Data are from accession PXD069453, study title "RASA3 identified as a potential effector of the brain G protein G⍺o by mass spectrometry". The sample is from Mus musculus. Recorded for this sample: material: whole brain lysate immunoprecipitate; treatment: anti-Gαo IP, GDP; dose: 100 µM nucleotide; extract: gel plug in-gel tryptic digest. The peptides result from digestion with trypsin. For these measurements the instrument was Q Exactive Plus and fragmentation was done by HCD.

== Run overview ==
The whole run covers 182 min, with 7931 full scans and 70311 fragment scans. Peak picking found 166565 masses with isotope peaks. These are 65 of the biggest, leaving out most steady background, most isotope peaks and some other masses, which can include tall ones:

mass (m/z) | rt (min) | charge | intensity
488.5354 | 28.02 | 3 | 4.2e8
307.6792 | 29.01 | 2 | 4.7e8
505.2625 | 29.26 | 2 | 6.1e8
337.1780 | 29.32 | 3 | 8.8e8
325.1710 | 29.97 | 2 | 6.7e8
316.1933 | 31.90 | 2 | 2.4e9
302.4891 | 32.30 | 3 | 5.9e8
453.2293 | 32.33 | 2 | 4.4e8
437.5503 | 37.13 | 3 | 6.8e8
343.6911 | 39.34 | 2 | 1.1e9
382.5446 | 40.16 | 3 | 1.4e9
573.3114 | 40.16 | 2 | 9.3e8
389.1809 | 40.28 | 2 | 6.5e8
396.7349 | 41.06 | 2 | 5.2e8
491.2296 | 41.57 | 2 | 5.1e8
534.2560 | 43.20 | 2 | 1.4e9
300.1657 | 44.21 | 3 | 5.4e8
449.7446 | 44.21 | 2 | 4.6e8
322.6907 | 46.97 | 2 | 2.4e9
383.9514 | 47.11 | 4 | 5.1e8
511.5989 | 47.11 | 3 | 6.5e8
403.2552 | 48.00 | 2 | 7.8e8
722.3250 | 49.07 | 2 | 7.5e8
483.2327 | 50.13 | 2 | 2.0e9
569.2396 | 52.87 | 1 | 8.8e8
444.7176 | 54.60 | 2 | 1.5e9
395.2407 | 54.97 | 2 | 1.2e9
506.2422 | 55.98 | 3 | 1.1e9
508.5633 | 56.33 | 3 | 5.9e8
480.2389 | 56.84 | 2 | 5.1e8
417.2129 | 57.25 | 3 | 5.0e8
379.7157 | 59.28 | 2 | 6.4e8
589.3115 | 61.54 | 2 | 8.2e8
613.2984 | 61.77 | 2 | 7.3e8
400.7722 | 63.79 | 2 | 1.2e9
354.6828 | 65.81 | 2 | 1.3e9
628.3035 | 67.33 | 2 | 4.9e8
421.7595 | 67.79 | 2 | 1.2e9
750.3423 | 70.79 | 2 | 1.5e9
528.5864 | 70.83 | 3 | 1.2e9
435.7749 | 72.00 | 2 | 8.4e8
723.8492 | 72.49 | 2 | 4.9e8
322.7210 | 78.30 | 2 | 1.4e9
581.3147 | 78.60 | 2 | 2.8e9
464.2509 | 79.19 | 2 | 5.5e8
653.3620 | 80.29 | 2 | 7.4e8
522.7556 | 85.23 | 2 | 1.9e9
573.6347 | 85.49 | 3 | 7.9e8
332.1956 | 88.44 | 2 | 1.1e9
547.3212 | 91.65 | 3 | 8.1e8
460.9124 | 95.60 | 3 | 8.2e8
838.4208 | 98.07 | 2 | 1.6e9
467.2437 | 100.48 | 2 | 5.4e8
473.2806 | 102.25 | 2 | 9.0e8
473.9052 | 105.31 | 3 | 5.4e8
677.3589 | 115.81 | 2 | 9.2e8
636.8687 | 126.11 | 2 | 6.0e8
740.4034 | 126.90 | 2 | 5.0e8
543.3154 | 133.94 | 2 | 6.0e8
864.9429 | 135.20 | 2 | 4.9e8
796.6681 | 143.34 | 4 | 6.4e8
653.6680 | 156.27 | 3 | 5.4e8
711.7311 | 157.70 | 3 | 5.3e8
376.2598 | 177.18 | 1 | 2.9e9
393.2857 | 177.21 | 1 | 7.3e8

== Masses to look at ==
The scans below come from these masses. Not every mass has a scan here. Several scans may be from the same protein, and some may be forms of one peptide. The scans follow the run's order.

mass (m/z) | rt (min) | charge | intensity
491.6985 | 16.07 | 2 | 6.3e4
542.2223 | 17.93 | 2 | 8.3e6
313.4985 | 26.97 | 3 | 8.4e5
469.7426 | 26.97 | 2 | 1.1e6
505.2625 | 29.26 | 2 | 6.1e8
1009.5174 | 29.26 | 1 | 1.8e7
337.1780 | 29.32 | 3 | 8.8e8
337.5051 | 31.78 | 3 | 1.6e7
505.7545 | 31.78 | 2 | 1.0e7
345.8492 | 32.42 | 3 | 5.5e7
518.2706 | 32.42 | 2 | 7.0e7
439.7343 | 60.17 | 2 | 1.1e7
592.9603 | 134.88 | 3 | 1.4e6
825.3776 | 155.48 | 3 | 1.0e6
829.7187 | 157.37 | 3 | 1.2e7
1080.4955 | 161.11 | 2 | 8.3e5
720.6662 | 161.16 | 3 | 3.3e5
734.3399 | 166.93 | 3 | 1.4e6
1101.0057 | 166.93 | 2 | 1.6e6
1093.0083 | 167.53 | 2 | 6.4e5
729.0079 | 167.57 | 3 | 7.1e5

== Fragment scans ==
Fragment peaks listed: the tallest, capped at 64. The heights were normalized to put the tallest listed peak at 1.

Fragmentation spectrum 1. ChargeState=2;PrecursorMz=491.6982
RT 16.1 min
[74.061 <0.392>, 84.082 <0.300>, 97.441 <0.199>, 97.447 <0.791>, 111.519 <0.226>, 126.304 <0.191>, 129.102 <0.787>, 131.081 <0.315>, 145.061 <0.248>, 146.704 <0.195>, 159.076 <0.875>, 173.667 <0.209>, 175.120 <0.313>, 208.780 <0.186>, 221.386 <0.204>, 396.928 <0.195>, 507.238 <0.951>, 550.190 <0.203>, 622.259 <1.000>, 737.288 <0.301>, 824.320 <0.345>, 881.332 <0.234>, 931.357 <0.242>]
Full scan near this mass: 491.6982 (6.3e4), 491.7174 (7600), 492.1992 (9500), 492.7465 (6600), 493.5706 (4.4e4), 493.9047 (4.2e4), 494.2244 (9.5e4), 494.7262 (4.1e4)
Peptide call: TGSDDATC[Carbamidomethyl]R (99%)
From: Guanine nucleotide-binding protein G(I)/G(S)/G(T) subunit beta-2 (Gnb2, P62880) (or a close relative)
Fragment matches:
[74.061 <0.392> a1, 84.082 <0.300> ?, 97.441 <0.199> ?, 97.447 <0.791> ?, 111.519 <0.226> ?, 126.304 <0.191> ?, 129.102 <0.787> ?, 131.081 <0.315> a2, 145.061 <0.248> internal GS, 146.704 <0.195> ?, 159.076 <0.875> b2, 173.667 <0.209> ?, 175.120 <0.313> y1, 208.780 <0.186> ?, 221.386 <0.204> ?, 396.928 <0.195> ?, 507.238 <0.951> y4, 550.190 <0.203> ?, 622.259 <1.000> y5, 737.288 <0.301> y6, 824.320 <0.345> y7, 881.332 <0.234> y8, 931.357 <0.242> ?]

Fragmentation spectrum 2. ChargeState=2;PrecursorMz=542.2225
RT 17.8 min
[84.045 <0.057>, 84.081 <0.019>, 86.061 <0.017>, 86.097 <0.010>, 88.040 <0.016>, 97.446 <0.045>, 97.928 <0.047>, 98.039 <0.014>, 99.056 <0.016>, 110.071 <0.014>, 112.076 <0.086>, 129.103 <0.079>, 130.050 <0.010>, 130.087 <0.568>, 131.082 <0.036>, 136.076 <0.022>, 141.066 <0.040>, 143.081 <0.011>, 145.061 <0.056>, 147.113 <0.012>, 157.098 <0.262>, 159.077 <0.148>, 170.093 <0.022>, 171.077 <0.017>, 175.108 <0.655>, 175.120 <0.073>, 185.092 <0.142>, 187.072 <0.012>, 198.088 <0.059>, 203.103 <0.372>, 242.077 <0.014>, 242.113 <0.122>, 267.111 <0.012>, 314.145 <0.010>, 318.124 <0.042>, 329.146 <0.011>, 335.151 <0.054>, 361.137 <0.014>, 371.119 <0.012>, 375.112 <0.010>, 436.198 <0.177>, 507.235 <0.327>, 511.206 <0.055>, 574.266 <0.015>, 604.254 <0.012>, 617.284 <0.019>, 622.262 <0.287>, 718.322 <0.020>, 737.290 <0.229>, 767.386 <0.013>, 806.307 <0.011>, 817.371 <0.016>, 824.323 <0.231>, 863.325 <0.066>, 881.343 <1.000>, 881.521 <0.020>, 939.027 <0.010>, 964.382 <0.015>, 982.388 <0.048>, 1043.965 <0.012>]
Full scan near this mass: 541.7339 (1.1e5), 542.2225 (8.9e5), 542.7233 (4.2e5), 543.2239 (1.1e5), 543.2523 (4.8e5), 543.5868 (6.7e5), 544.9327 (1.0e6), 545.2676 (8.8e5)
Against scan 1, this peptide measures about 101.05 Da heavier. The peaks in common include scan 1's y1, y4, y5, y6, y7 and y8.
Peptide call: TTGSDDATC[Carbamidomethyl]R (99%)
From: Guanine nucleotide-binding protein G(I)/G(S)/G(T) subunit beta-2 (Gnb2, P62880)
Fragment matches:
[84.045 <0.057> ?, 84.081 <0.019> ?, 86.061 <0.017> ?, 86.097 <0.010> ?, 88.040 <0.016> imm. D, 97.446 <0.045> ?, 97.928 <0.047> ?, 98.039 <0.014> ?, 99.056 <0.016> ?, 110.071 <0.014> ?, 112.076 <0.086> ?, 129.103 <0.079> ?, 130.050 <0.010> ?, 130.087 <0.568> ?, 131.082 <0.036> internal TG-CO, 136.076 <0.022> ?, 141.066 <0.040> internal TG-H2O, 143.081 <0.011> ?, 145.061 <0.056> internal GS, 147.113 <0.012> ?, 157.098 <0.262> ?, 159.077 <0.148> internal TG, 170.093 <0.022> ?, 171.077 <0.017> ?, 175.108 <0.655> a2, 175.120 <0.073> y1, 185.092 <0.142> b2-H2O, 187.072 <0.012> internal DA, 198.088 <0.059> ?, 203.103 <0.372> b2, 242.077 <0.014> ?, 242.113 <0.122> b3-H2O, 267.111 <0.012> ?, 314.145 <0.010> ?, 318.124 <0.042> y2-NH3, 329.146 <0.011> b4-H2O, 335.151 <0.054> y2, 361.137 <0.014> internal TGSD, 371.119 <0.012> ?, 375.112 <0.010> ?, 436.198 <0.177> y3, 507.235 <0.327> y4, 511.206 <0.055> ?, 574.266 <0.015> ?, 604.254 <0.012> y5-H2O, 617.284 <0.019> ?, 622.262 <0.287> y5, 718.322 <0.020> ?, 737.290 <0.229> y6, 767.386 <0.013> ?, 806.307 <0.011> y7-H2O, 817.371 <0.016> ?, 824.323 <0.231> y7, 863.325 <0.066> y8-H2O, 881.343 <1.000> y8, 881.521 <0.020> ?, 939.027 <0.010> ?, 964.382 <0.015> y9-H2O, 982.388 <0.048> y9, 1043.965 <0.012> ?]

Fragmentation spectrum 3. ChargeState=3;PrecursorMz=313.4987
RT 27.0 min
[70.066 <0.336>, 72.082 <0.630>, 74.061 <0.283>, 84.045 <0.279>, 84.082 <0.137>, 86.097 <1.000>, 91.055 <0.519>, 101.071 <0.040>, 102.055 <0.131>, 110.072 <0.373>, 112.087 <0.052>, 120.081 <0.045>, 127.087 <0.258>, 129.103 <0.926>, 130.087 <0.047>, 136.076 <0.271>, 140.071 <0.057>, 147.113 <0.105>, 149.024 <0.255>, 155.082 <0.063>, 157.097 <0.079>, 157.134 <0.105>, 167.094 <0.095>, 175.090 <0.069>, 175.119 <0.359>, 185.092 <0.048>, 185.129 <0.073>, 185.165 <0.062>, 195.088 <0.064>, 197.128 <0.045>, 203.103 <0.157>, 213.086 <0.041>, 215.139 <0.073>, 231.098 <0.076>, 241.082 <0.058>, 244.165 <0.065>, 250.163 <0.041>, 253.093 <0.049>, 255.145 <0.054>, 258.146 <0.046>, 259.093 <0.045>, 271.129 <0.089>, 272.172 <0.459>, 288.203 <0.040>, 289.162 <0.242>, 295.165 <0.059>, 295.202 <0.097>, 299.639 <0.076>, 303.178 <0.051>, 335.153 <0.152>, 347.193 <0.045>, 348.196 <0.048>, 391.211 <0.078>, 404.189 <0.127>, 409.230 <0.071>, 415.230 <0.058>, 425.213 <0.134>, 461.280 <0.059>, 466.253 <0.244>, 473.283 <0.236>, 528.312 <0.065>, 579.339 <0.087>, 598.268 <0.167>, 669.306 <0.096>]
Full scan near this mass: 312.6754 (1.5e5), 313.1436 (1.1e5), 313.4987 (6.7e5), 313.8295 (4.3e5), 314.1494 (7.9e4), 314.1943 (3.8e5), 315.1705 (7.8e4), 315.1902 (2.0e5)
Peptide call: GVLAGHDNR (99%)
From: Guanine nucleotide-binding protein G(I)/G(S)/G(T) subunit beta-2 (Gnb2, P62880) (or a close relative)
Fragment matches:
[70.066 <0.336> ?, 72.082 <0.630> imm. V, 74.061 <0.283> ?, 84.045 <0.279> ?, 84.082 <0.137> ?, 86.097 <1.000> imm. L/I, 91.055 <0.519> ?, 101.071 <0.040> ?, 102.055 <0.131> ?, 110.072 <0.373> imm. H, 112.087 <0.052> imm. R-NH3, 120.081 <0.045> ?, 127.087 <0.258> ?, 129.103 <0.926> a2, 130.087 <0.047> ?, 136.076 <0.271> ?, 140.071 <0.057> ?, 147.113 <0.105> ?, 149.024 <0.255> ?, 155.082 <0.063> ?, 157.097 <0.079> b2, 157.134 <0.105> internal LA-CO, 167.094 <0.095> internal GH-CO, 175.090 <0.069> ?, 175.119 <0.359> y1, 185.092 <0.048> ?, 185.129 <0.073> internal LA, 185.165 <0.062> ?, 195.088 <0.064> internal GH, 197.128 <0.045> ?, 203.103 <0.157> ?, 213.086 <0.041> ?, 215.139 <0.073> ?, 231.098 <0.076> ?, 241.082 <0.058> ?, 244.165 <0.065> ?, 250.163 <0.041> ?, 253.093 <0.049> internal HD, 255.145 <0.054> ?, 258.146 <0.046> ?, 259.093 <0.045> ?, 271.129 <0.089> y4 2+, 272.172 <0.459> ?, 288.203 <0.040> ?, 289.162 <0.242> y2, 295.165 <0.059> ?, 295.202 <0.097> ?, 299.639 <0.076> y5 2+, 303.178 <0.051> ?, 335.153 <0.152> y6 2+, 347.193 <0.045> ?, 348.196 <0.048> ?, 391.211 <0.078> ?, 404.189 <0.127> y3, 409.230 <0.071> ?, 415.230 <0.058> ?, 425.213 <0.134> ?, 461.280 <0.059> ?, 466.253 <0.244> ?, 473.283 <0.236> ?, 528.312 <0.065> ?, 579.339 <0.087> ?, 598.268 <0.167> y5, 669.306 <0.096> y6]

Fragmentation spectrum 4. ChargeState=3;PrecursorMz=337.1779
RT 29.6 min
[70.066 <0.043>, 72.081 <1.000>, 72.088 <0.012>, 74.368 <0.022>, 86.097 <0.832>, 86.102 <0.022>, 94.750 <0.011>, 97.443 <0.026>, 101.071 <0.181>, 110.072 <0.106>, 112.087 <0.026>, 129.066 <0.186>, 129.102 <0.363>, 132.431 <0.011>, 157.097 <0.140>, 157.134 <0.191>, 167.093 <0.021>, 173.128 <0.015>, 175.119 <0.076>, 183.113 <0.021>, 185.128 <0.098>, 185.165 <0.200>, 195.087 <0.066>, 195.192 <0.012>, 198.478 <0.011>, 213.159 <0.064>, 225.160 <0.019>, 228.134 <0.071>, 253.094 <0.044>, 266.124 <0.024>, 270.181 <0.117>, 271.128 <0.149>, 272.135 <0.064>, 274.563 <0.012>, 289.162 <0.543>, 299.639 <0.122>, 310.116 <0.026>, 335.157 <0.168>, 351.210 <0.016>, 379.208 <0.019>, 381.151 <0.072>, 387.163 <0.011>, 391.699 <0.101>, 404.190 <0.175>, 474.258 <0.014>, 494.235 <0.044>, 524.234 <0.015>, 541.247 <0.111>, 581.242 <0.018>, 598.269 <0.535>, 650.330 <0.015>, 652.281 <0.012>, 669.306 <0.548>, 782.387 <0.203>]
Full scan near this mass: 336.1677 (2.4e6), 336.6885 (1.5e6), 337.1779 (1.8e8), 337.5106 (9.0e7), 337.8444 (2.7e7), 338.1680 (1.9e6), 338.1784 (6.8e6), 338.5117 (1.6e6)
Relative to scan 3, the neutral mass is about 71.04 Da heavier. The peaks in common include scan 3's y1, y2, y3, y4 2+, y5, y5 2+, y6 and y6 2+. Shifted by that mass: that scan's b2 to 228.134 (b3 here).
Peptide call: AGVLAGHDNR (99%)
From: Guanine nucleotide-binding protein G(I)/G(S)/G(T) subunit beta-2 (Gnb2, P62880) (or a close relative)
Fragment matches:
[70.066 <0.043> ?, 72.081 <1.000> imm. V, 72.088 <0.012> ?, 74.368 <0.022> ?, 86.097 <0.832> imm. L/I, 86.102 <0.022> ?, 94.750 <0.011> ?, 97.443 <0.026> ?, 101.071 <0.181> a2, 110.072 <0.106> imm. H, 112.087 <0.026> imm. R-NH3, 129.066 <0.186> b2, 129.102 <0.363> internal GV-CO, 132.431 <0.011> ?, 157.097 <0.140> internal GV, 157.134 <0.191> internal LA-CO, 167.093 <0.021> internal GH-CO, 173.128 <0.015> ?, 175.119 <0.076> y1, 183.113 <0.021> ?, 185.128 <0.098> internal LA, 185.165 <0.200> internal VL-CO, 195.087 <0.066> internal GH, 195.192 <0.012> ?, 198.478 <0.011> ?, 213.159 <0.064> internal VL, 225.160 <0.019> ?, 228.134 <0.071> b3, 253.094 <0.044> internal HD, 266.124 <0.024> internal AGH, 270.181 <0.117> internal GVL, 271.128 <0.149> y4 2+, 272.135 <0.064> y2-NH3, 274.563 <0.012> ?, 289.162 <0.543> y2, 299.639 <0.122> y5 2+, 310.116 <0.026> internal GHD, 335.157 <0.168> y6 2+, 351.210 <0.016> ?, 379.208 <0.019> internal LAGH, 381.151 <0.072> internal AGHD, 387.163 <0.011> y3-NH3, 391.699 <0.101> y7 2+, 404.190 <0.175> y3, 474.258 <0.014> ?, 494.235 <0.044> ?, 524.234 <0.015> ?, 541.247 <0.111> y4, 581.242 <0.018> y5-NH3, 598.269 <0.535> y5, 650.330 <0.015> ?, 652.281 <0.012> y6-NH3, 669.306 <0.548> y6, 782.387 <0.203> y7]

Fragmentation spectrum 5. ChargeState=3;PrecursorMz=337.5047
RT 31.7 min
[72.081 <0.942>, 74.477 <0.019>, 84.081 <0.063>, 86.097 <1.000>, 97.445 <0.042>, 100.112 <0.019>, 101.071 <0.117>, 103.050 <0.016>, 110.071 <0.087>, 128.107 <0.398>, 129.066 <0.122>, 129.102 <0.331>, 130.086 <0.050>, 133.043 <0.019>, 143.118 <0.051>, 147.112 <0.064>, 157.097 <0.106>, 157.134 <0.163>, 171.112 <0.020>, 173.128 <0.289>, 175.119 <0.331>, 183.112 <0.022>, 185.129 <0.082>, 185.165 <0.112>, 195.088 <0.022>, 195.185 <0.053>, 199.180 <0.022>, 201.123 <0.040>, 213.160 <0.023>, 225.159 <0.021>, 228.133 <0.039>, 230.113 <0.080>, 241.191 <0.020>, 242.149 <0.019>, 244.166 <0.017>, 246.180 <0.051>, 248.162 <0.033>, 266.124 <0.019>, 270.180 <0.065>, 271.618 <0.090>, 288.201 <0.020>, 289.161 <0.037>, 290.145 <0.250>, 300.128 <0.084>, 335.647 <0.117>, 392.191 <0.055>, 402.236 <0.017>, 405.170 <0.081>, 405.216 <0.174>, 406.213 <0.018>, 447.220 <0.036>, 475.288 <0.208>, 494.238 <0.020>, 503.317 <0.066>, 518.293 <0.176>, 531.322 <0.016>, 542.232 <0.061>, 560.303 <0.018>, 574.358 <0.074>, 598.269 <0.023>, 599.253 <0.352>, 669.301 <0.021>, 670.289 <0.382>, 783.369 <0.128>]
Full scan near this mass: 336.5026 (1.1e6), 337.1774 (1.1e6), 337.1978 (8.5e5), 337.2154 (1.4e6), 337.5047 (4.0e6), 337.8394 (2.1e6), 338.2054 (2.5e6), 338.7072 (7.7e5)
Against scan 4, the neutral mass is about 0.98 Da heavier. Recurring here: that scan's b2, b3 and y1. Moved by the same mass, divided by the ion's charge: that scan's y2 to 290.145, y3 to 405.170, y4 to 542.232, y4 2+ to 271.618, y5 to 599.253.
Peptide call: AGVLAGHDN[Deamidated]R (99%)
From: Guanine nucleotide-binding protein G(I)/G(S)/G(T) subunit beta-2 (Gnb2, P62880) (or a close relative)
Fragment matches:
[72.081 <0.942> imm. V, 74.477 <0.019> ?, 84.081 <0.063> ?, 86.097 <1.000> imm. L/I, 97.445 <0.042> ?, 100.112 <0.019> ?, 101.071 <0.117> a2, 103.050 <0.016> ?, 110.071 <0.087> imm. H, 128.107 <0.398> ?, 129.066 <0.122> b2, 129.102 <0.331> internal GV-CO, 130.086 <0.050> ?, 133.043 <0.019> ?, 143.118 <0.051> ?, 147.112 <0.064> ?, 157.097 <0.106> internal GV, 157.134 <0.163> internal LA-CO, 171.112 <0.020> ?, 173.128 <0.289> ?, 175.119 <0.331> y1, 183.112 <0.022> ?, 185.129 <0.082> internal LA, 185.165 <0.112> internal VL-CO, 195.088 <0.022> internal GH, 195.185 <0.053> ?, 199.180 <0.022> ?, 201.123 <0.040> ?, 213.160 <0.023> internal VL, 225.159 <0.021> ?, 228.133 <0.039> b3, 230.113 <0.080> ?, 241.191 <0.020> ?, 242.149 <0.019> internal LAG, 244.166 <0.017> ?, 246.180 <0.051> ?, 248.162 <0.033> ?, 266.124 <0.019> internal AGH, 270.180 <0.065> internal GVL, 271.618 <0.090> y4 2+, 288.201 <0.020> ?, 289.161 <0.037> ?, 290.145 <0.250> y2, 300.128 <0.084> y5 2+, 335.647 <0.117> y6 2+, 392.191 <0.055> y7 2+, 402.236 <0.017> ?, 405.170 <0.081> y3, 405.216 <0.174> ?, 406.213 <0.018> ?, 447.220 <0.036> ?, 475.288 <0.208> ?, 494.238 <0.020> ?, 503.317 <0.066> ?, 518.293 <0.176> ?, 531.322 <0.016> ?, 542.232 <0.061> y4, 560.303 <0.018> ?, 574.358 <0.074> ?, 598.269 <0.023> ?, 599.253 <0.352> y5, 669.301 <0.021> ?, 670.289 <0.382> y6, 783.369 <0.128> y7]

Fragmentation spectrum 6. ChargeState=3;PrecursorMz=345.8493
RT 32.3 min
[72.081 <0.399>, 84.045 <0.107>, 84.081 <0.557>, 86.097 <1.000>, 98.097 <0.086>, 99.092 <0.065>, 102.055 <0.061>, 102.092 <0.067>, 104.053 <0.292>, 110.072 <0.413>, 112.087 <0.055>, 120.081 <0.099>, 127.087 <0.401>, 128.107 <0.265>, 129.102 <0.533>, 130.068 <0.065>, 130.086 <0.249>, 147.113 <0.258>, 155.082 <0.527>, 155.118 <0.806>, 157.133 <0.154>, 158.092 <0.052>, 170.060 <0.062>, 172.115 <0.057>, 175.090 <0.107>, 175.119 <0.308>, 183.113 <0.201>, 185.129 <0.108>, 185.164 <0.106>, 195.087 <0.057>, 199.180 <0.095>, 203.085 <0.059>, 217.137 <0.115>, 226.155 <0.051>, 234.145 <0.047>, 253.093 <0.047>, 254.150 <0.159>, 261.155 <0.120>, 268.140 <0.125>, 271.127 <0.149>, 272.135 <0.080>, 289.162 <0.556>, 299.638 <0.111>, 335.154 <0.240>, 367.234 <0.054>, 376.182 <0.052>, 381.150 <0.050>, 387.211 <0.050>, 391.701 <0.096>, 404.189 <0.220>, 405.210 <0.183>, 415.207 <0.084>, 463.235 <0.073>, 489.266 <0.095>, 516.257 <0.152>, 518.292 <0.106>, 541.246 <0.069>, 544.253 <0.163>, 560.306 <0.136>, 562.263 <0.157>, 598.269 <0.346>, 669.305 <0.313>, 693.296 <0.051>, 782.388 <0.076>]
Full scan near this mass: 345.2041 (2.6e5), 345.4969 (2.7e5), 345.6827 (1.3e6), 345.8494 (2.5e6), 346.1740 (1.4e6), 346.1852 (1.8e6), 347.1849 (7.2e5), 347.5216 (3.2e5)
Compared with scan 4, this peptide measures about 26.01 Da heavier. Recurring here: that scan's y4, y4 2+, y5, y5 2+, y6, y6 2+, y7 and y7 2+. Shifted by that mass: that scan's b2 to 155.082, b3 to 254.150.
Peptide call: [Delta:H(2)C(2)]-AGVLAGHDNR (85%)
From: Guanine nucleotide-binding protein G(I)/G(S)/G(T) subunit beta-2 (Gnb2, P62880) (or a close relative)
Fragment matches:
[72.081 <0.399> imm. V, 84.045 <0.107> ?, 84.081 <0.557> ?, 86.097 <1.000> imm. L/I, 98.097 <0.086> ?, 99.092 <0.065> ?, 102.055 <0.061> ?, 102.092 <0.067> ?, 104.053 <0.292> ?, 110.072 <0.413> imm. H, 112.087 <0.055> imm. R-NH3, 120.081 <0.099> ?, 127.087 <0.401> a2, 128.107 <0.265> ?, 129.102 <0.533> ?, 130.068 <0.065> ?, 130.086 <0.249> ?, 147.113 <0.258> ?, 155.082 <0.527> b2, 155.118 <0.806> ?, 157.133 <0.154> internal LA-CO, 158.092 <0.052> y1-NH3, 170.060 <0.062> ?, 172.115 <0.057> ?, 175.090 <0.107> ?, 175.119 <0.308> y1, 183.113 <0.201> ?, 185.129 <0.108> internal LA, 185.164 <0.106> ?, 195.087 <0.057> internal GH, 199.180 <0.095> ?, 203.085 <0.059> ?, 217.137 <0.115> ?, 226.155 <0.051> a3, 234.145 <0.047> ?, 253.093 <0.047> internal HD, 254.150 <0.159> b3, 261.155 <0.120> ?, 268.140 <0.125> ?, 271.127 <0.149> y4 2+, 272.135 <0.080> y2-NH3, 289.162 <0.556> y2, 299.638 <0.111> y5 2+, 335.154 <0.240> y6 2+, 367.234 <0.054> b4, 376.182 <0.052> ?, 381.150 <0.050> internal AGHD, 387.211 <0.050> ?, 391.701 <0.096> y7 2+, 404.189 <0.220> y3, 405.210 <0.183> ?, 415.207 <0.084> ?, 463.235 <0.073> ?, 489.266 <0.095> ?, 516.257 <0.152> ?, 518.292 <0.106> ?, 541.246 <0.069> y4, 544.253 <0.163> ?, 560.306 <0.136> ?, 562.263 <0.157> ?, 598.269 <0.346> y5, 669.305 <0.313> y6, 693.296 <0.051> ?, 782.388 <0.076> y7]

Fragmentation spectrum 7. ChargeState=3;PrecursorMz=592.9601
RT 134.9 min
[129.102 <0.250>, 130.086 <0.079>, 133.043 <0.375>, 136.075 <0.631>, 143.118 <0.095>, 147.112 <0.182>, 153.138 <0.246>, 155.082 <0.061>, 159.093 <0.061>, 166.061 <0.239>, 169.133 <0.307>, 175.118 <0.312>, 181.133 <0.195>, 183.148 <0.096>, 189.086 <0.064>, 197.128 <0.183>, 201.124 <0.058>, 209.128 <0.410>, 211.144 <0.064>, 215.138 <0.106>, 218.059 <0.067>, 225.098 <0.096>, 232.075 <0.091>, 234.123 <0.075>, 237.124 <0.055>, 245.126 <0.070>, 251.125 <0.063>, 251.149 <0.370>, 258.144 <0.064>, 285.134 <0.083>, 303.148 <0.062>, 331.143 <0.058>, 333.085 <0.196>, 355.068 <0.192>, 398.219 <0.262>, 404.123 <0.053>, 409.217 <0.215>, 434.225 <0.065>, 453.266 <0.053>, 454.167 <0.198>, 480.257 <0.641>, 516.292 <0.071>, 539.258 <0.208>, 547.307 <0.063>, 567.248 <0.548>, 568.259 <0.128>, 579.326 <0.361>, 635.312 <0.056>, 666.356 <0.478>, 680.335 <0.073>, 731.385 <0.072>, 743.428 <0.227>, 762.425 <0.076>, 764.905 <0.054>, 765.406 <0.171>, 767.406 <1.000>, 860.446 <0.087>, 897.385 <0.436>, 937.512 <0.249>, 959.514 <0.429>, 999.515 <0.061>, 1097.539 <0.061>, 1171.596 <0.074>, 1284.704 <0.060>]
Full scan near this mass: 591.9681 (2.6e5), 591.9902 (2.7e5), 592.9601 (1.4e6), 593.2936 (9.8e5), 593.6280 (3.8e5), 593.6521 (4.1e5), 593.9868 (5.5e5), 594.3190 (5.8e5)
Peptide call: SHDNIIC[Carbamidomethyl]GITSVAFSR (99%)
From: Guanine nucleotide-binding protein G(I)/G(S)/G(T) subunit beta-2 (Gnb2, P62880)
Fragment matches:
[129.102 <0.250> ?, 130.086 <0.079> ?, 133.043 <0.375> imm. C(cam), 136.075 <0.631> ?, 143.118 <0.095> ?, 147.112 <0.182> ?, 153.138 <0.246> ?, 155.082 <0.061> ?, 159.093 <0.061> ?, 166.061 <0.239> ?, 169.133 <0.307> ?, 175.118 <0.312> y1, 181.133 <0.195> ?, 183.148 <0.096> ?, 189.086 <0.064> ?, 197.128 <0.183> ?, 201.124 <0.058> ?, 209.128 <0.410> ?, 211.144 <0.064> ?, 215.138 <0.106> ?, 218.059 <0.067> ?, 225.098 <0.096> b2, 232.075 <0.091> ?, 234.123 <0.075> ?, 237.124 <0.055> ?, 245.126 <0.070> y2-NH3, 251.125 <0.063> ?, 251.149 <0.370> ?, 258.144 <0.064> internal SVA, 285.134 <0.083> ?, 303.148 <0.062> ?, 331.143 <0.058> internal IC[Carbamidomethyl]G, 333.085 <0.196> ?, 355.068 <0.192> ?, 398.219 <0.262> ?, 404.123 <0.053> ?, 409.217 <0.215> y3, 434.225 <0.065> ?, 453.266 <0.053> ?, 454.167 <0.198> b4, 480.257 <0.641> y4, 516.292 <0.071> ?, 539.258 <0.208> a5, 547.307 <0.063> ?, 567.248 <0.548> b5, 568.259 <0.128> ?, 579.326 <0.361> y5, 635.312 <0.056> ?, 666.356 <0.478> y6, 680.335 <0.073> b6, 731.385 <0.072> ?, 743.428 <0.227> ?, 762.425 <0.076> ?, 764.905 <0.054> ?, 765.406 <0.171> ?, 767.406 <1.000> y7, 860.446 <0.087> ?, 897.385 <0.436> b8, 937.512 <0.249> y9, 959.514 <0.429> ?, 999.515 <0.061> ?, 1097.539 <0.061> y10, 1171.596 <0.074> ?, 1284.704 <0.060> ?]

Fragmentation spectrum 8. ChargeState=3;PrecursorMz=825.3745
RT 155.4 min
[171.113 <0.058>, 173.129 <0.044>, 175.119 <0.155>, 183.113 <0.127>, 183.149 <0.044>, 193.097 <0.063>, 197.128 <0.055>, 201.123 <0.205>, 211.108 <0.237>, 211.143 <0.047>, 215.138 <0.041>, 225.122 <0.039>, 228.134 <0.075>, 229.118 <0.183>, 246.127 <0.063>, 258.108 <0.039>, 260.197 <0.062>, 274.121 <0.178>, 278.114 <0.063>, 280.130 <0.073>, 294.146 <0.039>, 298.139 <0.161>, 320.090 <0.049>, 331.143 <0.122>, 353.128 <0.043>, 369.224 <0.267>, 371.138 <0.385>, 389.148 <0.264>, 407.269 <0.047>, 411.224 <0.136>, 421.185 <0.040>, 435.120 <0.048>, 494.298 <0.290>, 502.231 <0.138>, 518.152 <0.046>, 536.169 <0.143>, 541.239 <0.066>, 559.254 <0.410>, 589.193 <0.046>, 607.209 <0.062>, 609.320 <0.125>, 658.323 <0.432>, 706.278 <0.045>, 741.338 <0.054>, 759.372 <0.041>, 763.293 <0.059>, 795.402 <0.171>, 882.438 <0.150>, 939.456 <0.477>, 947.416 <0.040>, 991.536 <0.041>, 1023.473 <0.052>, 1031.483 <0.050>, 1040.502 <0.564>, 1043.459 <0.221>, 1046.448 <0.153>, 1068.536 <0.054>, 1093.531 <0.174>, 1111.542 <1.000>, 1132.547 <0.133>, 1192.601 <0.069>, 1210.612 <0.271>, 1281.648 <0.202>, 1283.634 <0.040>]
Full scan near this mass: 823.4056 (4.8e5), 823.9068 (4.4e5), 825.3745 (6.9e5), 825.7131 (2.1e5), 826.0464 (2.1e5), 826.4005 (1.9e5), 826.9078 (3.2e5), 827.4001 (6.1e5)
Peptide call: [Acetyl]-VSC[Carbamidomethyl]LGVTDDGM[Oxidation]AVATGSWDSFLK (90%)
From: Guanine nucleotide-binding protein G(I)/G(S)/G(T) subunit beta-2 (Gnb2, P62880) (or a close relative)
Fragment matches:
[171.113 <0.058> internal LG, 173.129 <0.044> ?, 175.119 <0.155> ?, 183.113 <0.127> ?, 183.149 <0.044> ?, 193.097 <0.063> ?, 197.128 <0.055> ?, 201.123 <0.205> a2, 211.108 <0.237> b2-H2O, 211.143 <0.047> ?, 215.138 <0.041> ?, 225.122 <0.039> ?, 228.134 <0.075> ?, 229.118 <0.183> b2, 246.127 <0.063> internal C[Carbamidomethyl]L-CO, 258.108 <0.039> ?, 260.197 <0.062> y2, 274.121 <0.178> internal C[Carbamidomethyl]L, 278.114 <0.063> ?, 280.130 <0.073> ?, 294.146 <0.039> ?, 298.139 <0.161> ?, 320.090 <0.049> internal DGM[Oxidation], 331.143 <0.122> internal C[Carbamidomethyl]LG, 353.128 <0.043> ?, 369.224 <0.267> ?, 371.138 <0.385> b3-H2O, 389.148 <0.264> b3, 407.269 <0.047> y3, 411.224 <0.136> ?, 421.185 <0.040> ?, 435.120 <0.048> internal DDGM[Oxidation], 494.298 <0.290> y4, 502.231 <0.138> b4, 518.152 <0.046> ?, 536.169 <0.143> ?, 541.239 <0.066> b5-H2O, 559.254 <0.410> b5, 589.193 <0.046> ?, 607.209 <0.062> ?, 609.320 <0.125> y5, 658.323 <0.432> b6, 706.278 <0.045> ?, 741.338 <0.054> ?, 759.372 <0.041> b7, 763.293 <0.059> ?, 795.402 <0.171> y6, 882.438 <0.150> y7, 939.456 <0.477> y8, 947.416 <0.040> ?, 991.536 <0.041> ?, 1023.473 <0.052> y9-NH3, 1031.483 <0.050> ?, 1040.502 <0.564> y9, 1043.459 <0.221> ?, 1046.448 <0.153> b10, 1068.536 <0.054> ?, 1093.531 <0.174> y10-H2O, 1111.542 <1.000> y10, 1132.547 <0.133> ?, 1192.601 <0.069> y11-H2O, 1210.612 <0.271> y11, 1281.648 <0.202> y12, 1283.634 <0.040> ?]

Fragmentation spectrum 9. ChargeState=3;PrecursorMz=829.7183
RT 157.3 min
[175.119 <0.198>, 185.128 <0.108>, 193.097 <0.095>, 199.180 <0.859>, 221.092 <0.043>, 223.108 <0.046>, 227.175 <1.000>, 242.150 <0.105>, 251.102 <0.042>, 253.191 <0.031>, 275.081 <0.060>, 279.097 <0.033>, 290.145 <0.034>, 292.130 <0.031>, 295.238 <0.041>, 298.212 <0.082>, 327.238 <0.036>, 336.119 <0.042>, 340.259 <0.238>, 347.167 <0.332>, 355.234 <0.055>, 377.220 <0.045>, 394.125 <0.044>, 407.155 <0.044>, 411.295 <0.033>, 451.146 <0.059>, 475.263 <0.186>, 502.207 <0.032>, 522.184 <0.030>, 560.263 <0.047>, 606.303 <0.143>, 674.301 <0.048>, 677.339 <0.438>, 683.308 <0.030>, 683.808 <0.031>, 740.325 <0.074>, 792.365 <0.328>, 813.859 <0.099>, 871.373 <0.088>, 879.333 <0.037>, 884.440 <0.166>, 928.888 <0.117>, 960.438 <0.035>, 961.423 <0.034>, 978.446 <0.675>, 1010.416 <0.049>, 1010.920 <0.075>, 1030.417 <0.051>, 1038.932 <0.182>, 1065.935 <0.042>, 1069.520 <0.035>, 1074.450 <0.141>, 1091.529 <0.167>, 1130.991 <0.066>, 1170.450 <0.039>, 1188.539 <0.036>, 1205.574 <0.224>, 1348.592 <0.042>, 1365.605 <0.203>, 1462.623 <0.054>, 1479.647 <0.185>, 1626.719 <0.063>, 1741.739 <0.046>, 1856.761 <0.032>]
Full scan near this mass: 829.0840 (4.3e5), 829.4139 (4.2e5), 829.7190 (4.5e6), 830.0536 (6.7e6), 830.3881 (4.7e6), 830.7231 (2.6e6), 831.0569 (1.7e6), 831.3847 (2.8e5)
Peptide call: LLLAGYDDFNC[Carbamidomethyl]NIWDAMKGDR (99%)
From: Guanine nucleotide-binding protein G(I)/G(S)/G(T) subunit beta-2 (Gnb2, P62880)
Fragment matches:
[175.119 <0.198> y1, 185.128 <0.108> internal LA, 193.097 <0.095> internal GY-CO, 199.180 <0.859> a2, 221.092 <0.043> internal GY, 223.108 <0.046> ?, 227.175 <1.000> b2, 242.150 <0.105> internal LAG, 251.102 <0.042> internal YD-CO, 253.191 <0.031> ?, 275.081 <0.060> internal NC[Carbamidomethyl], 279.097 <0.033> internal YD, 290.145 <0.034> y2, 292.130 <0.031> internal AGY, 295.238 <0.041> ?, 298.212 <0.082> internal LLA, 327.238 <0.036> ?, 336.119 <0.042> internal GYD, 340.259 <0.238> b3, 347.167 <0.332> y3, 355.234 <0.055> internal LLAG, 377.220 <0.045> ?, 394.125 <0.044> internal YDD, 407.155 <0.044> internal AGYD, 411.295 <0.033> b4, 451.146 <0.059> internal GYDD, 475.263 <0.186> y4, 502.207 <0.032> internal NC[Carbamidomethyl]NI, 522.184 <0.030> ?, 560.263 <0.047> ?, 606.303 <0.143> y5, 674.301 <0.048> y11-H2O 2+, 677.339 <0.438> y6, 683.308 <0.030> y11 2+, 683.808 <0.031> y11 2+ isotope, 740.325 <0.074> y12 2+, 792.365 <0.328> y7, 813.859 <0.099> y13 2+, 871.373 <0.088> y14 2+, 879.333 <0.037> ?, 884.440 <0.166> ?, 928.888 <0.117> y15 2+, 960.438 <0.035> y8-H2O, 961.423 <0.034> y8-NH3, 978.446 <0.675> y8, 1010.416 <0.049> y16 2+, 1010.920 <0.075> y16 2+ isotope, 1030.417 <0.051> y17-NH3 2+, 1038.932 <0.182> y17 2+, 1065.935 <0.042> y18-NH3 2+, 1069.520 <0.035> ?, 1074.450 <0.141> y18 2+, 1091.529 <0.167> y9, 1130.991 <0.066> y19 2+, 1170.450 <0.039> ?, 1188.539 <0.036> y10-NH3, 1205.574 <0.224> y10, 1348.592 <0.042> ?, 1365.605 <0.203> y11, 1462.623 <0.054> y12-NH3, 1479.647 <0.185> y12, 1626.719 <0.063> y13, 1741.739 <0.046> y14, 1856.761 <0.032> y15]

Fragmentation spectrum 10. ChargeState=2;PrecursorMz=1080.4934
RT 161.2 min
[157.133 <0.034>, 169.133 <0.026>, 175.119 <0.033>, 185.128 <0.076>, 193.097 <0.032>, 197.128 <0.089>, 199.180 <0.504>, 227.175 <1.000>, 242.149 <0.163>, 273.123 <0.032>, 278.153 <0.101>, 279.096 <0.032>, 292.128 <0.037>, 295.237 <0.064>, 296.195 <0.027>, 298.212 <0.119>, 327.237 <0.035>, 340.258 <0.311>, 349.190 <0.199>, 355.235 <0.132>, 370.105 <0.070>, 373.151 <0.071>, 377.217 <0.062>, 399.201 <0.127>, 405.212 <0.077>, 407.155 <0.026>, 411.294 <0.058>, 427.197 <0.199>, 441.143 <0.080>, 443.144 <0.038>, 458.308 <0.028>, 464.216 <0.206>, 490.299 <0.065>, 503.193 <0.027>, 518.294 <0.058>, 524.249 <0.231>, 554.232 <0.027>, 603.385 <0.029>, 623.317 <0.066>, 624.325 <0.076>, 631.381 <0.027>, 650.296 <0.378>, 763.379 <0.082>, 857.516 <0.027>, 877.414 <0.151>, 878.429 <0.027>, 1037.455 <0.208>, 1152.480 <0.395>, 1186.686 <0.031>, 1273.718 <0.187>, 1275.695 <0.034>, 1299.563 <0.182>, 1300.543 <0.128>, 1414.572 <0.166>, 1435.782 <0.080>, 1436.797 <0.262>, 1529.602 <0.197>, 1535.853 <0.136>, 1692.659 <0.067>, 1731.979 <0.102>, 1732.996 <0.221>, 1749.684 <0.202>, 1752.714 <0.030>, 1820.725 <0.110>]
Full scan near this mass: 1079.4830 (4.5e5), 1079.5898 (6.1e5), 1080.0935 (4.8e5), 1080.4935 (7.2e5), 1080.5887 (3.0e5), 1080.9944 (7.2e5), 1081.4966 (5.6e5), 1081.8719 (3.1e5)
Relative to scan 9, this peptide measures about 327.16 Da lighter. Shared peaks include scan 9's b2, b3 and b4. Shifted by that mass: that scan's y12 to 1152.480 (y9 here), y14 to 1414.572 (y11 here), y15 to 1529.602 (y12 here).
Peptide call: LLLAGYDDFN[Deamidated]C[Carbamidomethyl]NIWDAMK (99%)
From: Guanine nucleotide-binding protein G(I)/G(S)/G(T) subunit beta-2 (Gnb2, P62880)
Fragment matches:
[157.133 <0.034> internal LA-CO, 169.133 <0.026> ?, 175.119 <0.033> ?, 185.128 <0.076> internal LA, 193.097 <0.032> ?, 197.128 <0.089> ?, 199.180 <0.504> a2, 227.175 <1.000> b2, 242.149 <0.163> internal LAG, 273.123 <0.032> ?, 278.153 <0.101> y2, 279.096 <0.032> internal YD, 292.128 <0.037> internal AGY, 295.237 <0.064> ?, 296.195 <0.027> ?, 298.212 <0.119> internal LLA, 327.237 <0.035> ?, 340.258 <0.311> b3, 349.190 <0.199> y3, 355.235 <0.132> internal LLAG, 370.105 <0.070> ?, 373.151 <0.071> internal WDA, 377.217 <0.062> ?, 399.201 <0.127> ?, 405.212 <0.077> internal LAGY, 407.155 <0.026> internal AGYD, 411.294 <0.058> b4, 427.197 <0.199> ?, 441.143 <0.080> ?, 443.144 <0.038> ?, 458.308 <0.028> ?, 464.216 <0.206> y4, 490.299 <0.065> ?, 503.193 <0.027> internal N[Deamidated]C[Carbamidomethyl]NI, 518.294 <0.058> ?, 524.249 <0.231> ?, 554.232 <0.027> ?, 603.385 <0.029> a6, 623.317 <0.066> ?, 624.325 <0.076> ?, 631.381 <0.027> b6, 650.296 <0.378> y5, 763.379 <0.082> y6, 857.516 <0.027> ?, 877.414 <0.151> ?, 878.429 <0.027> ?, 1037.455 <0.208> y8, 1152.480 <0.395> y9, 1186.686 <0.031> ?, 1273.718 <0.187> ?, 1275.695 <0.034> ?, 1299.563 <0.182> ?, 1300.543 <0.128> ?, 1414.572 <0.166> y11, 1435.782 <0.080> ?, 1436.797 <0.262> ?, 1529.602 <0.197> y12, 1535.853 <0.136> ?, 1692.659 <0.067> y13, 1731.979 <0.102> ?, 1732.996 <0.221> ?, 1749.684 <0.202> y14, 1752.714 <0.030> ?, 1820.725 <0.110> y15]

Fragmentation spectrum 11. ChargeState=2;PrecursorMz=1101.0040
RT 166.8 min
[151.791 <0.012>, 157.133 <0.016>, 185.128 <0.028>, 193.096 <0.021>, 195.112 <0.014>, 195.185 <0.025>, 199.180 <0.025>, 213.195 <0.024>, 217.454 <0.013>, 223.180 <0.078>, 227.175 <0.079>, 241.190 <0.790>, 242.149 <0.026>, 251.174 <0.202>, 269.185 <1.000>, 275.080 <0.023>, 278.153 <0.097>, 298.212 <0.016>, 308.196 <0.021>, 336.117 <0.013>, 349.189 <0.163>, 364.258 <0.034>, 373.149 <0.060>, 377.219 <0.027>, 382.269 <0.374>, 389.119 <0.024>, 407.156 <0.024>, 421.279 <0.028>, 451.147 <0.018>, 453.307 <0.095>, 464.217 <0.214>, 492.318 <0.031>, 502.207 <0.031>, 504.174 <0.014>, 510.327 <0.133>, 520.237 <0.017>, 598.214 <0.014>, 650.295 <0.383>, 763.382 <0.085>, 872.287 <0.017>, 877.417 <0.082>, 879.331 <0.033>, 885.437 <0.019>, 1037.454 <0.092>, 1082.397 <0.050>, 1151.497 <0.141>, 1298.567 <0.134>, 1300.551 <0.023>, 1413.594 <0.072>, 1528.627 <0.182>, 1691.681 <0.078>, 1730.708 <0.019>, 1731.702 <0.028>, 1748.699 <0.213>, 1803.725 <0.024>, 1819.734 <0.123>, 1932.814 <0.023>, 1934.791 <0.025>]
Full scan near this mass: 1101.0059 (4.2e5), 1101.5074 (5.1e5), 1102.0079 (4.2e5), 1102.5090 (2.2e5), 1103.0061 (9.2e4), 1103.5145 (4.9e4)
Compared with scan 10, this peptide measures about 41.02 Da heavier. Recurring here: scan 10's y2, y3, y4, y5, y6 and y8.
Peptide call: [Acetyl]-LLLAGYDDFNC[Carbamidomethyl]NIWDAMK (75%)
From: Guanine nucleotide-binding protein G(I)/G(S)/G(T) subunit beta-2 (Gnb2, P62880), if the peptide is right
Fragment matches:
[151.791 <0.012> ?, 157.133 <0.016> internal LA-CO, 185.128 <0.028> internal LA, 193.096 <0.021> ?, 195.112 <0.014> ?, 195.185 <0.025> ?, 199.180 <0.025> internal LL-CO, 213.195 <0.024> ?, 217.454 <0.013> ?, 223.180 <0.078> ?, 227.175 <0.079> internal LL, 241.190 <0.790> a2, 242.149 <0.026> internal LAG, 251.174 <0.202> b2-H2O, 269.185 <1.000> b2, 275.080 <0.023> internal NC[Carbamidomethyl], 278.153 <0.097> y2, 298.212 <0.016> internal LLA, 308.196 <0.021> ?, 336.117 <0.013> internal GYD, 349.189 <0.163> y3, 364.258 <0.034> b3-H2O, 373.149 <0.060> internal WDA, 377.219 <0.027> ?, 382.269 <0.374> b3, 389.119 <0.024> ?, 407.156 <0.024> internal AGYD, 421.279 <0.028> ?, 451.147 <0.018> internal GYDD, 453.307 <0.095> b4, 464.217 <0.214> y4, 492.318 <0.031> b5-H2O, 502.207 <0.031> internal NC[Carbamidomethyl]NI, 504.174 <0.014> ?, 510.327 <0.133> b5, 520.237 <0.017> ?, 598.214 <0.014> ?, 650.295 <0.383> y5, 763.382 <0.085> y6, 872.287 <0.017> ?, 877.417 <0.082> y7, 879.331 <0.033> ?, 885.437 <0.019> b8-H2O, 1037.454 <0.092> y8, 1082.397 <0.050> ?, 1151.497 <0.141> y9, 1298.567 <0.134> y10, 1300.551 <0.023> ?, 1413.594 <0.072> y11, 1528.627 <0.182> y12, 1691.681 <0.078> y13, 1730.708 <0.019> y14-H2O, 1731.702 <0.028> y14-H2O isotope, 1748.699 <0.213> y14, 1803.725 <0.024> ?, 1819.734 <0.123> y15, 1932.814 <0.023> y16, 1934.791 <0.025> ?]

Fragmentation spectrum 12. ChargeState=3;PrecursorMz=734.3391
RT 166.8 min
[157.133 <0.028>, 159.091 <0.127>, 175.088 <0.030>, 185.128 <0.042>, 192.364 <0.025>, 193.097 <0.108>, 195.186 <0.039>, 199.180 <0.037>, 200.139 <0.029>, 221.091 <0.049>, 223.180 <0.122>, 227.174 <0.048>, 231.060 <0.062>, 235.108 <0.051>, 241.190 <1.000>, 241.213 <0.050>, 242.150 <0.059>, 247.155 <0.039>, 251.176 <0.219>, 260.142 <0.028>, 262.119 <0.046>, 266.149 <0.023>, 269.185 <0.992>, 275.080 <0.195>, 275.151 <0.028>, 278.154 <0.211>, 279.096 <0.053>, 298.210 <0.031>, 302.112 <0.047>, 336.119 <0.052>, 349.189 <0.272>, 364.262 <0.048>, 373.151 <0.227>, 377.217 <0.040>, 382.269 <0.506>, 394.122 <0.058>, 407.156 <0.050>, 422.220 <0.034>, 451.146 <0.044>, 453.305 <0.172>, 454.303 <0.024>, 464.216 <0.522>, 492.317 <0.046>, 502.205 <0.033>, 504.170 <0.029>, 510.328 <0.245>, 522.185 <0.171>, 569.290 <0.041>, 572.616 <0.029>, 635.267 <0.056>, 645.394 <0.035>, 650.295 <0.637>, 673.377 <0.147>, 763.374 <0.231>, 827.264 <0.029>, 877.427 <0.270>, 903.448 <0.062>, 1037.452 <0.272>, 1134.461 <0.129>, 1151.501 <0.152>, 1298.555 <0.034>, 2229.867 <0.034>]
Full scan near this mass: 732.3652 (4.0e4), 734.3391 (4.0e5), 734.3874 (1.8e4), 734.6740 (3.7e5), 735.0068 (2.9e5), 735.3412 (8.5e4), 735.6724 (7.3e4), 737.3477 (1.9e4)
Against scan 10, the neutral mass is about 41.02 Da heavier. Shared peaks include that scan's y2, y3, y4, y5, y6 and y8.
Peptide call: [Acetyl]-LLLAGYDDFNC[Carbamidomethyl]NIWDAMK (85%)
From: Guanine nucleotide-binding protein G(I)/G(S)/G(T) subunit beta-2 (Gnb2, P62880)
Fragment matches:
[157.133 <0.028> internal LA-CO, 159.091 <0.127> imm. W, 175.088 <0.030> ?, 185.128 <0.042> internal LA, 192.364 <0.025> ?, 193.097 <0.108> internal GY-CO, 195.186 <0.039> ?, 199.180 <0.037> internal LL-CO, 200.139 <0.029> ?, 221.091 <0.049> internal GY, 223.180 <0.122> ?, 227.174 <0.048> internal LL, 231.060 <0.062> internal DD, 235.108 <0.051> ?, 241.190 <1.000> a2, 241.213 <0.050> ?, 242.150 <0.059> internal LAG, 247.155 <0.039> ?, 251.176 <0.219> b2-H2O, 260.142 <0.028> y2-H2O, 262.119 <0.046> internal FN, 266.149 <0.023> ?, 269.185 <0.992> b2, 275.080 <0.195> internal NC[Carbamidomethyl], 275.151 <0.028> ?, 278.154 <0.211> y2, 279.096 <0.053> internal YD, 298.210 <0.031> internal LLA, 302.112 <0.047> internal WD, 336.119 <0.052> internal GYD, 349.189 <0.272> y3, 364.262 <0.048> b3-H2O, 373.151 <0.227> internal WDA, 377.217 <0.040> ?, 382.269 <0.506> b3, 394.122 <0.058> internal YDD, 407.156 <0.050> internal AGYD, 422.220 <0.034> ?, 451.146 <0.044> internal GYDD, 453.305 <0.172> b4, 454.303 <0.024> ?, 464.216 <0.522> y4, 492.317 <0.046> b5-H2O, 502.205 <0.033> internal NC[Carbamidomethyl]NI, 504.170 <0.029> ?, 510.328 <0.245> b5, 522.185 <0.171> ?, 569.290 <0.041> ?, 572.616 <0.029> ?, 635.267 <0.056> ?, 645.394 <0.035> ?, 650.295 <0.637> y5, 673.377 <0.147> ?, 763.374 <0.231> y6, 827.264 <0.029> ?, 877.427 <0.270> y7, 903.448 <0.062> b8, 1037.452 <0.272> y8, 1134.461 <0.129> y9-NH3, 1151.501 <0.152> y9, 1298.555 <0.034> y10, 2229.867 <0.034> ?]

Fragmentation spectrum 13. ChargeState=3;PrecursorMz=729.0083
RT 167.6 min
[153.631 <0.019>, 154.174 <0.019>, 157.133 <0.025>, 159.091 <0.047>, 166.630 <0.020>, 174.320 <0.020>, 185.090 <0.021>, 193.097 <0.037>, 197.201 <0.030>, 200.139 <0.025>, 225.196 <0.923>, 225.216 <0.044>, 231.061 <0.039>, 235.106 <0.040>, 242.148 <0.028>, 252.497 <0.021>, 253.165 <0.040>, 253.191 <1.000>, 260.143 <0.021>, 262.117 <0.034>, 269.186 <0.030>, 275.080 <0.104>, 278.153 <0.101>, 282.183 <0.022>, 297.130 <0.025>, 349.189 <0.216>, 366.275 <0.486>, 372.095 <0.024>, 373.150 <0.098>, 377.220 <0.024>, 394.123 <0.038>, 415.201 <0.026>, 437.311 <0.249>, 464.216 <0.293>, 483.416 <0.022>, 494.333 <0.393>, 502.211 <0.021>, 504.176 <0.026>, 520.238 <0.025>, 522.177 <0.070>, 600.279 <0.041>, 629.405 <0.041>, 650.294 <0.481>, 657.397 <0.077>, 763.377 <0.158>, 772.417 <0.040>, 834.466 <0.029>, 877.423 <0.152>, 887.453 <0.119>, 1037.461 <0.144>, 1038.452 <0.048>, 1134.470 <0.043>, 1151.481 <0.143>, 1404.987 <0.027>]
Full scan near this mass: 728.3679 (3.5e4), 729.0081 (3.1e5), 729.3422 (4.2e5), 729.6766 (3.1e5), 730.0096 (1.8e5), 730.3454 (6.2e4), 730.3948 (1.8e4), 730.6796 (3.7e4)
Relative to scan 12, this peptide measures about 15.99 Da lighter. Recurring here: that scan's y2, y3, y4, y5, y6, y7 and y8. Shifted by that mass: that scan's b2 to 253.191, b3 to 366.275, b4 to 437.311, b5 to 494.333, b8 to 887.453.
Peptide call: [Delta:H(2)C(2)]-LLLAGYDDFNC[Carbamidomethyl]NIWDAMK (90%)
From: Guanine nucleotide-binding protein G(I)/G(S)/G(T) subunit beta-2 (Gnb2, P62880)
Fragment matches:
[153.631 <0.019> ?, 154.174 <0.019> ?, 157.133 <0.025> ?, 159.091 <0.047> imm. W, 166.630 <0.020> ?, 174.320 <0.020> ?, 185.090 <0.021> ?, 193.097 <0.037> ?, 197.201 <0.030> ?, 200.139 <0.025> ?, 225.196 <0.923> a2, 225.216 <0.044> ?, 231.061 <0.039> internal DD, 235.106 <0.040> ?, 242.148 <0.028> internal LAG, 252.497 <0.021> ?, 253.165 <0.040> ?, 253.191 <1.000> b2, 260.143 <0.021> y2-H2O, 262.117 <0.034> internal FN, 269.186 <0.030> ?, 275.080 <0.104> internal NC[Carbamidomethyl], 278.153 <0.101> y2, 282.183 <0.022> ?, 297.130 <0.025> ?, 349.189 <0.216> y3, 366.275 <0.486> b3, 372.095 <0.024> ?, 373.150 <0.098> internal WDA, 377.220 <0.024> ?, 394.123 <0.038> internal YDD, 415.201 <0.026> ?, 437.311 <0.249> b4, 464.216 <0.293> y4, 483.416 <0.022> ?, 494.333 <0.393> b5, 502.211 <0.021> ?, 504.176 <0.026> ?, 520.238 <0.025> ?, 522.177 <0.070> ?, 600.279 <0.041> ?, 629.405 <0.041> a6, 650.294 <0.481> y5, 657.397 <0.077> b6, 763.377 <0.158> y6, 772.417 <0.040> b7, 834.466 <0.029> ?, 877.423 <0.152> y7, 887.453 <0.119> b8, 1037.461 <0.144> y8, 1038.452 <0.048> ?, 1134.470 <0.043> y9-NH3, 1151.481 <0.143> ?, 1404.987 <0.027> ?]

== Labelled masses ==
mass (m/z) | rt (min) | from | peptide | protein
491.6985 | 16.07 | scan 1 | TGSDDATC[Carbamidomethyl]R | Gnb2 (or a close relative)
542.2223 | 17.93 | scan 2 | TTGSDDATC[Carbamidomethyl]R | Gnb2
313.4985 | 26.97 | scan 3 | GVLAGHDNR | Gnb2 (or a close relative)
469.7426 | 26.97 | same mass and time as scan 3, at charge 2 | GVLAGHDNR | Gnb2 (or a close relative)
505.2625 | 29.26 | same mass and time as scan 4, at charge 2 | AGVLAGHDNR | Gnb2 (or a close relative)
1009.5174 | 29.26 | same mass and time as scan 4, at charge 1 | AGVLAGHDNR | Gnb2 (or a close relative)
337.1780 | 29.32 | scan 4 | AGVLAGHDNR | Gnb2 (or a close relative)
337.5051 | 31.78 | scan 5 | AGVLAGHDN[Deamidated]R | Gnb2 (or a close relative)
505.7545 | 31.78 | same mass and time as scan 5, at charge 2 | AGVLAGHDN[Deamidated]R | Gnb2 (or a close relative)
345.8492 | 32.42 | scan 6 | [Delta:H(2)C(2)]-AGVLAGHDNR | Gnb2 (or a close relative)
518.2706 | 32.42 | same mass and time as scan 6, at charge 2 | [Delta:H(2)C(2)]-AGVLAGHDNR | Gnb2 (or a close relative)
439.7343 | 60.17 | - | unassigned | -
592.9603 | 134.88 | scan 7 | SHDNIIC[Carbamidomethyl]GITSVAFSR | Gnb2
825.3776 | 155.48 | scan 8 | [Acetyl]-VSC[Carbamidomethyl]LGVTDDGM[Oxidation]AVATGSWDSFLK | Gnb2 (or a close relative)
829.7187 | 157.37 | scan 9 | LLLAGYDDFNC[Carbamidomethyl]NIWDAMKGDR | Gnb2
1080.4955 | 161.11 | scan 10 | LLLAGYDDFN[Deamidated]C[Carbamidomethyl]NIWDAMK | Gnb2
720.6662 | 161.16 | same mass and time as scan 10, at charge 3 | LLLAGYDDFN[Deamidated]C[Carbamidomethyl]NIWDAMK | Gnb2
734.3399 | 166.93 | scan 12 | [Acetyl]-LLLAGYDDFNC[Carbamidomethyl]NIWDAMK | Gnb2
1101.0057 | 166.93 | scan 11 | [Acetyl]-LLLAGYDDFNC[Carbamidomethyl]NIWDAMK (uncertain) | Gnb2, if the peptide is right
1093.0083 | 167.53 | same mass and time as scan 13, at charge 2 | [Delta:H(2)C(2)]-LLLAGYDDFNC[Carbamidomethyl]NIWDAMK | Gnb2
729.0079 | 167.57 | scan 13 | [Delta:H(2)C(2)]-LLLAGYDDFNC[Carbamidomethyl]NIWDAMK | Gnb2

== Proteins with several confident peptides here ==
- Scans 1, 2, 3, 4, 5, 6, 7, 8, 9, 10, 12 and 13: 8 peptides of Guanine nucleotide-binding protein G(I)/G(S)/G(T) subunit beta-2 (Gnb2, P62880). These scans cover residues 242-251, 265-280 and 284-337 of its 340 residues. 4 of the peptides could also come from a close relative. Scan 11 may belong here too.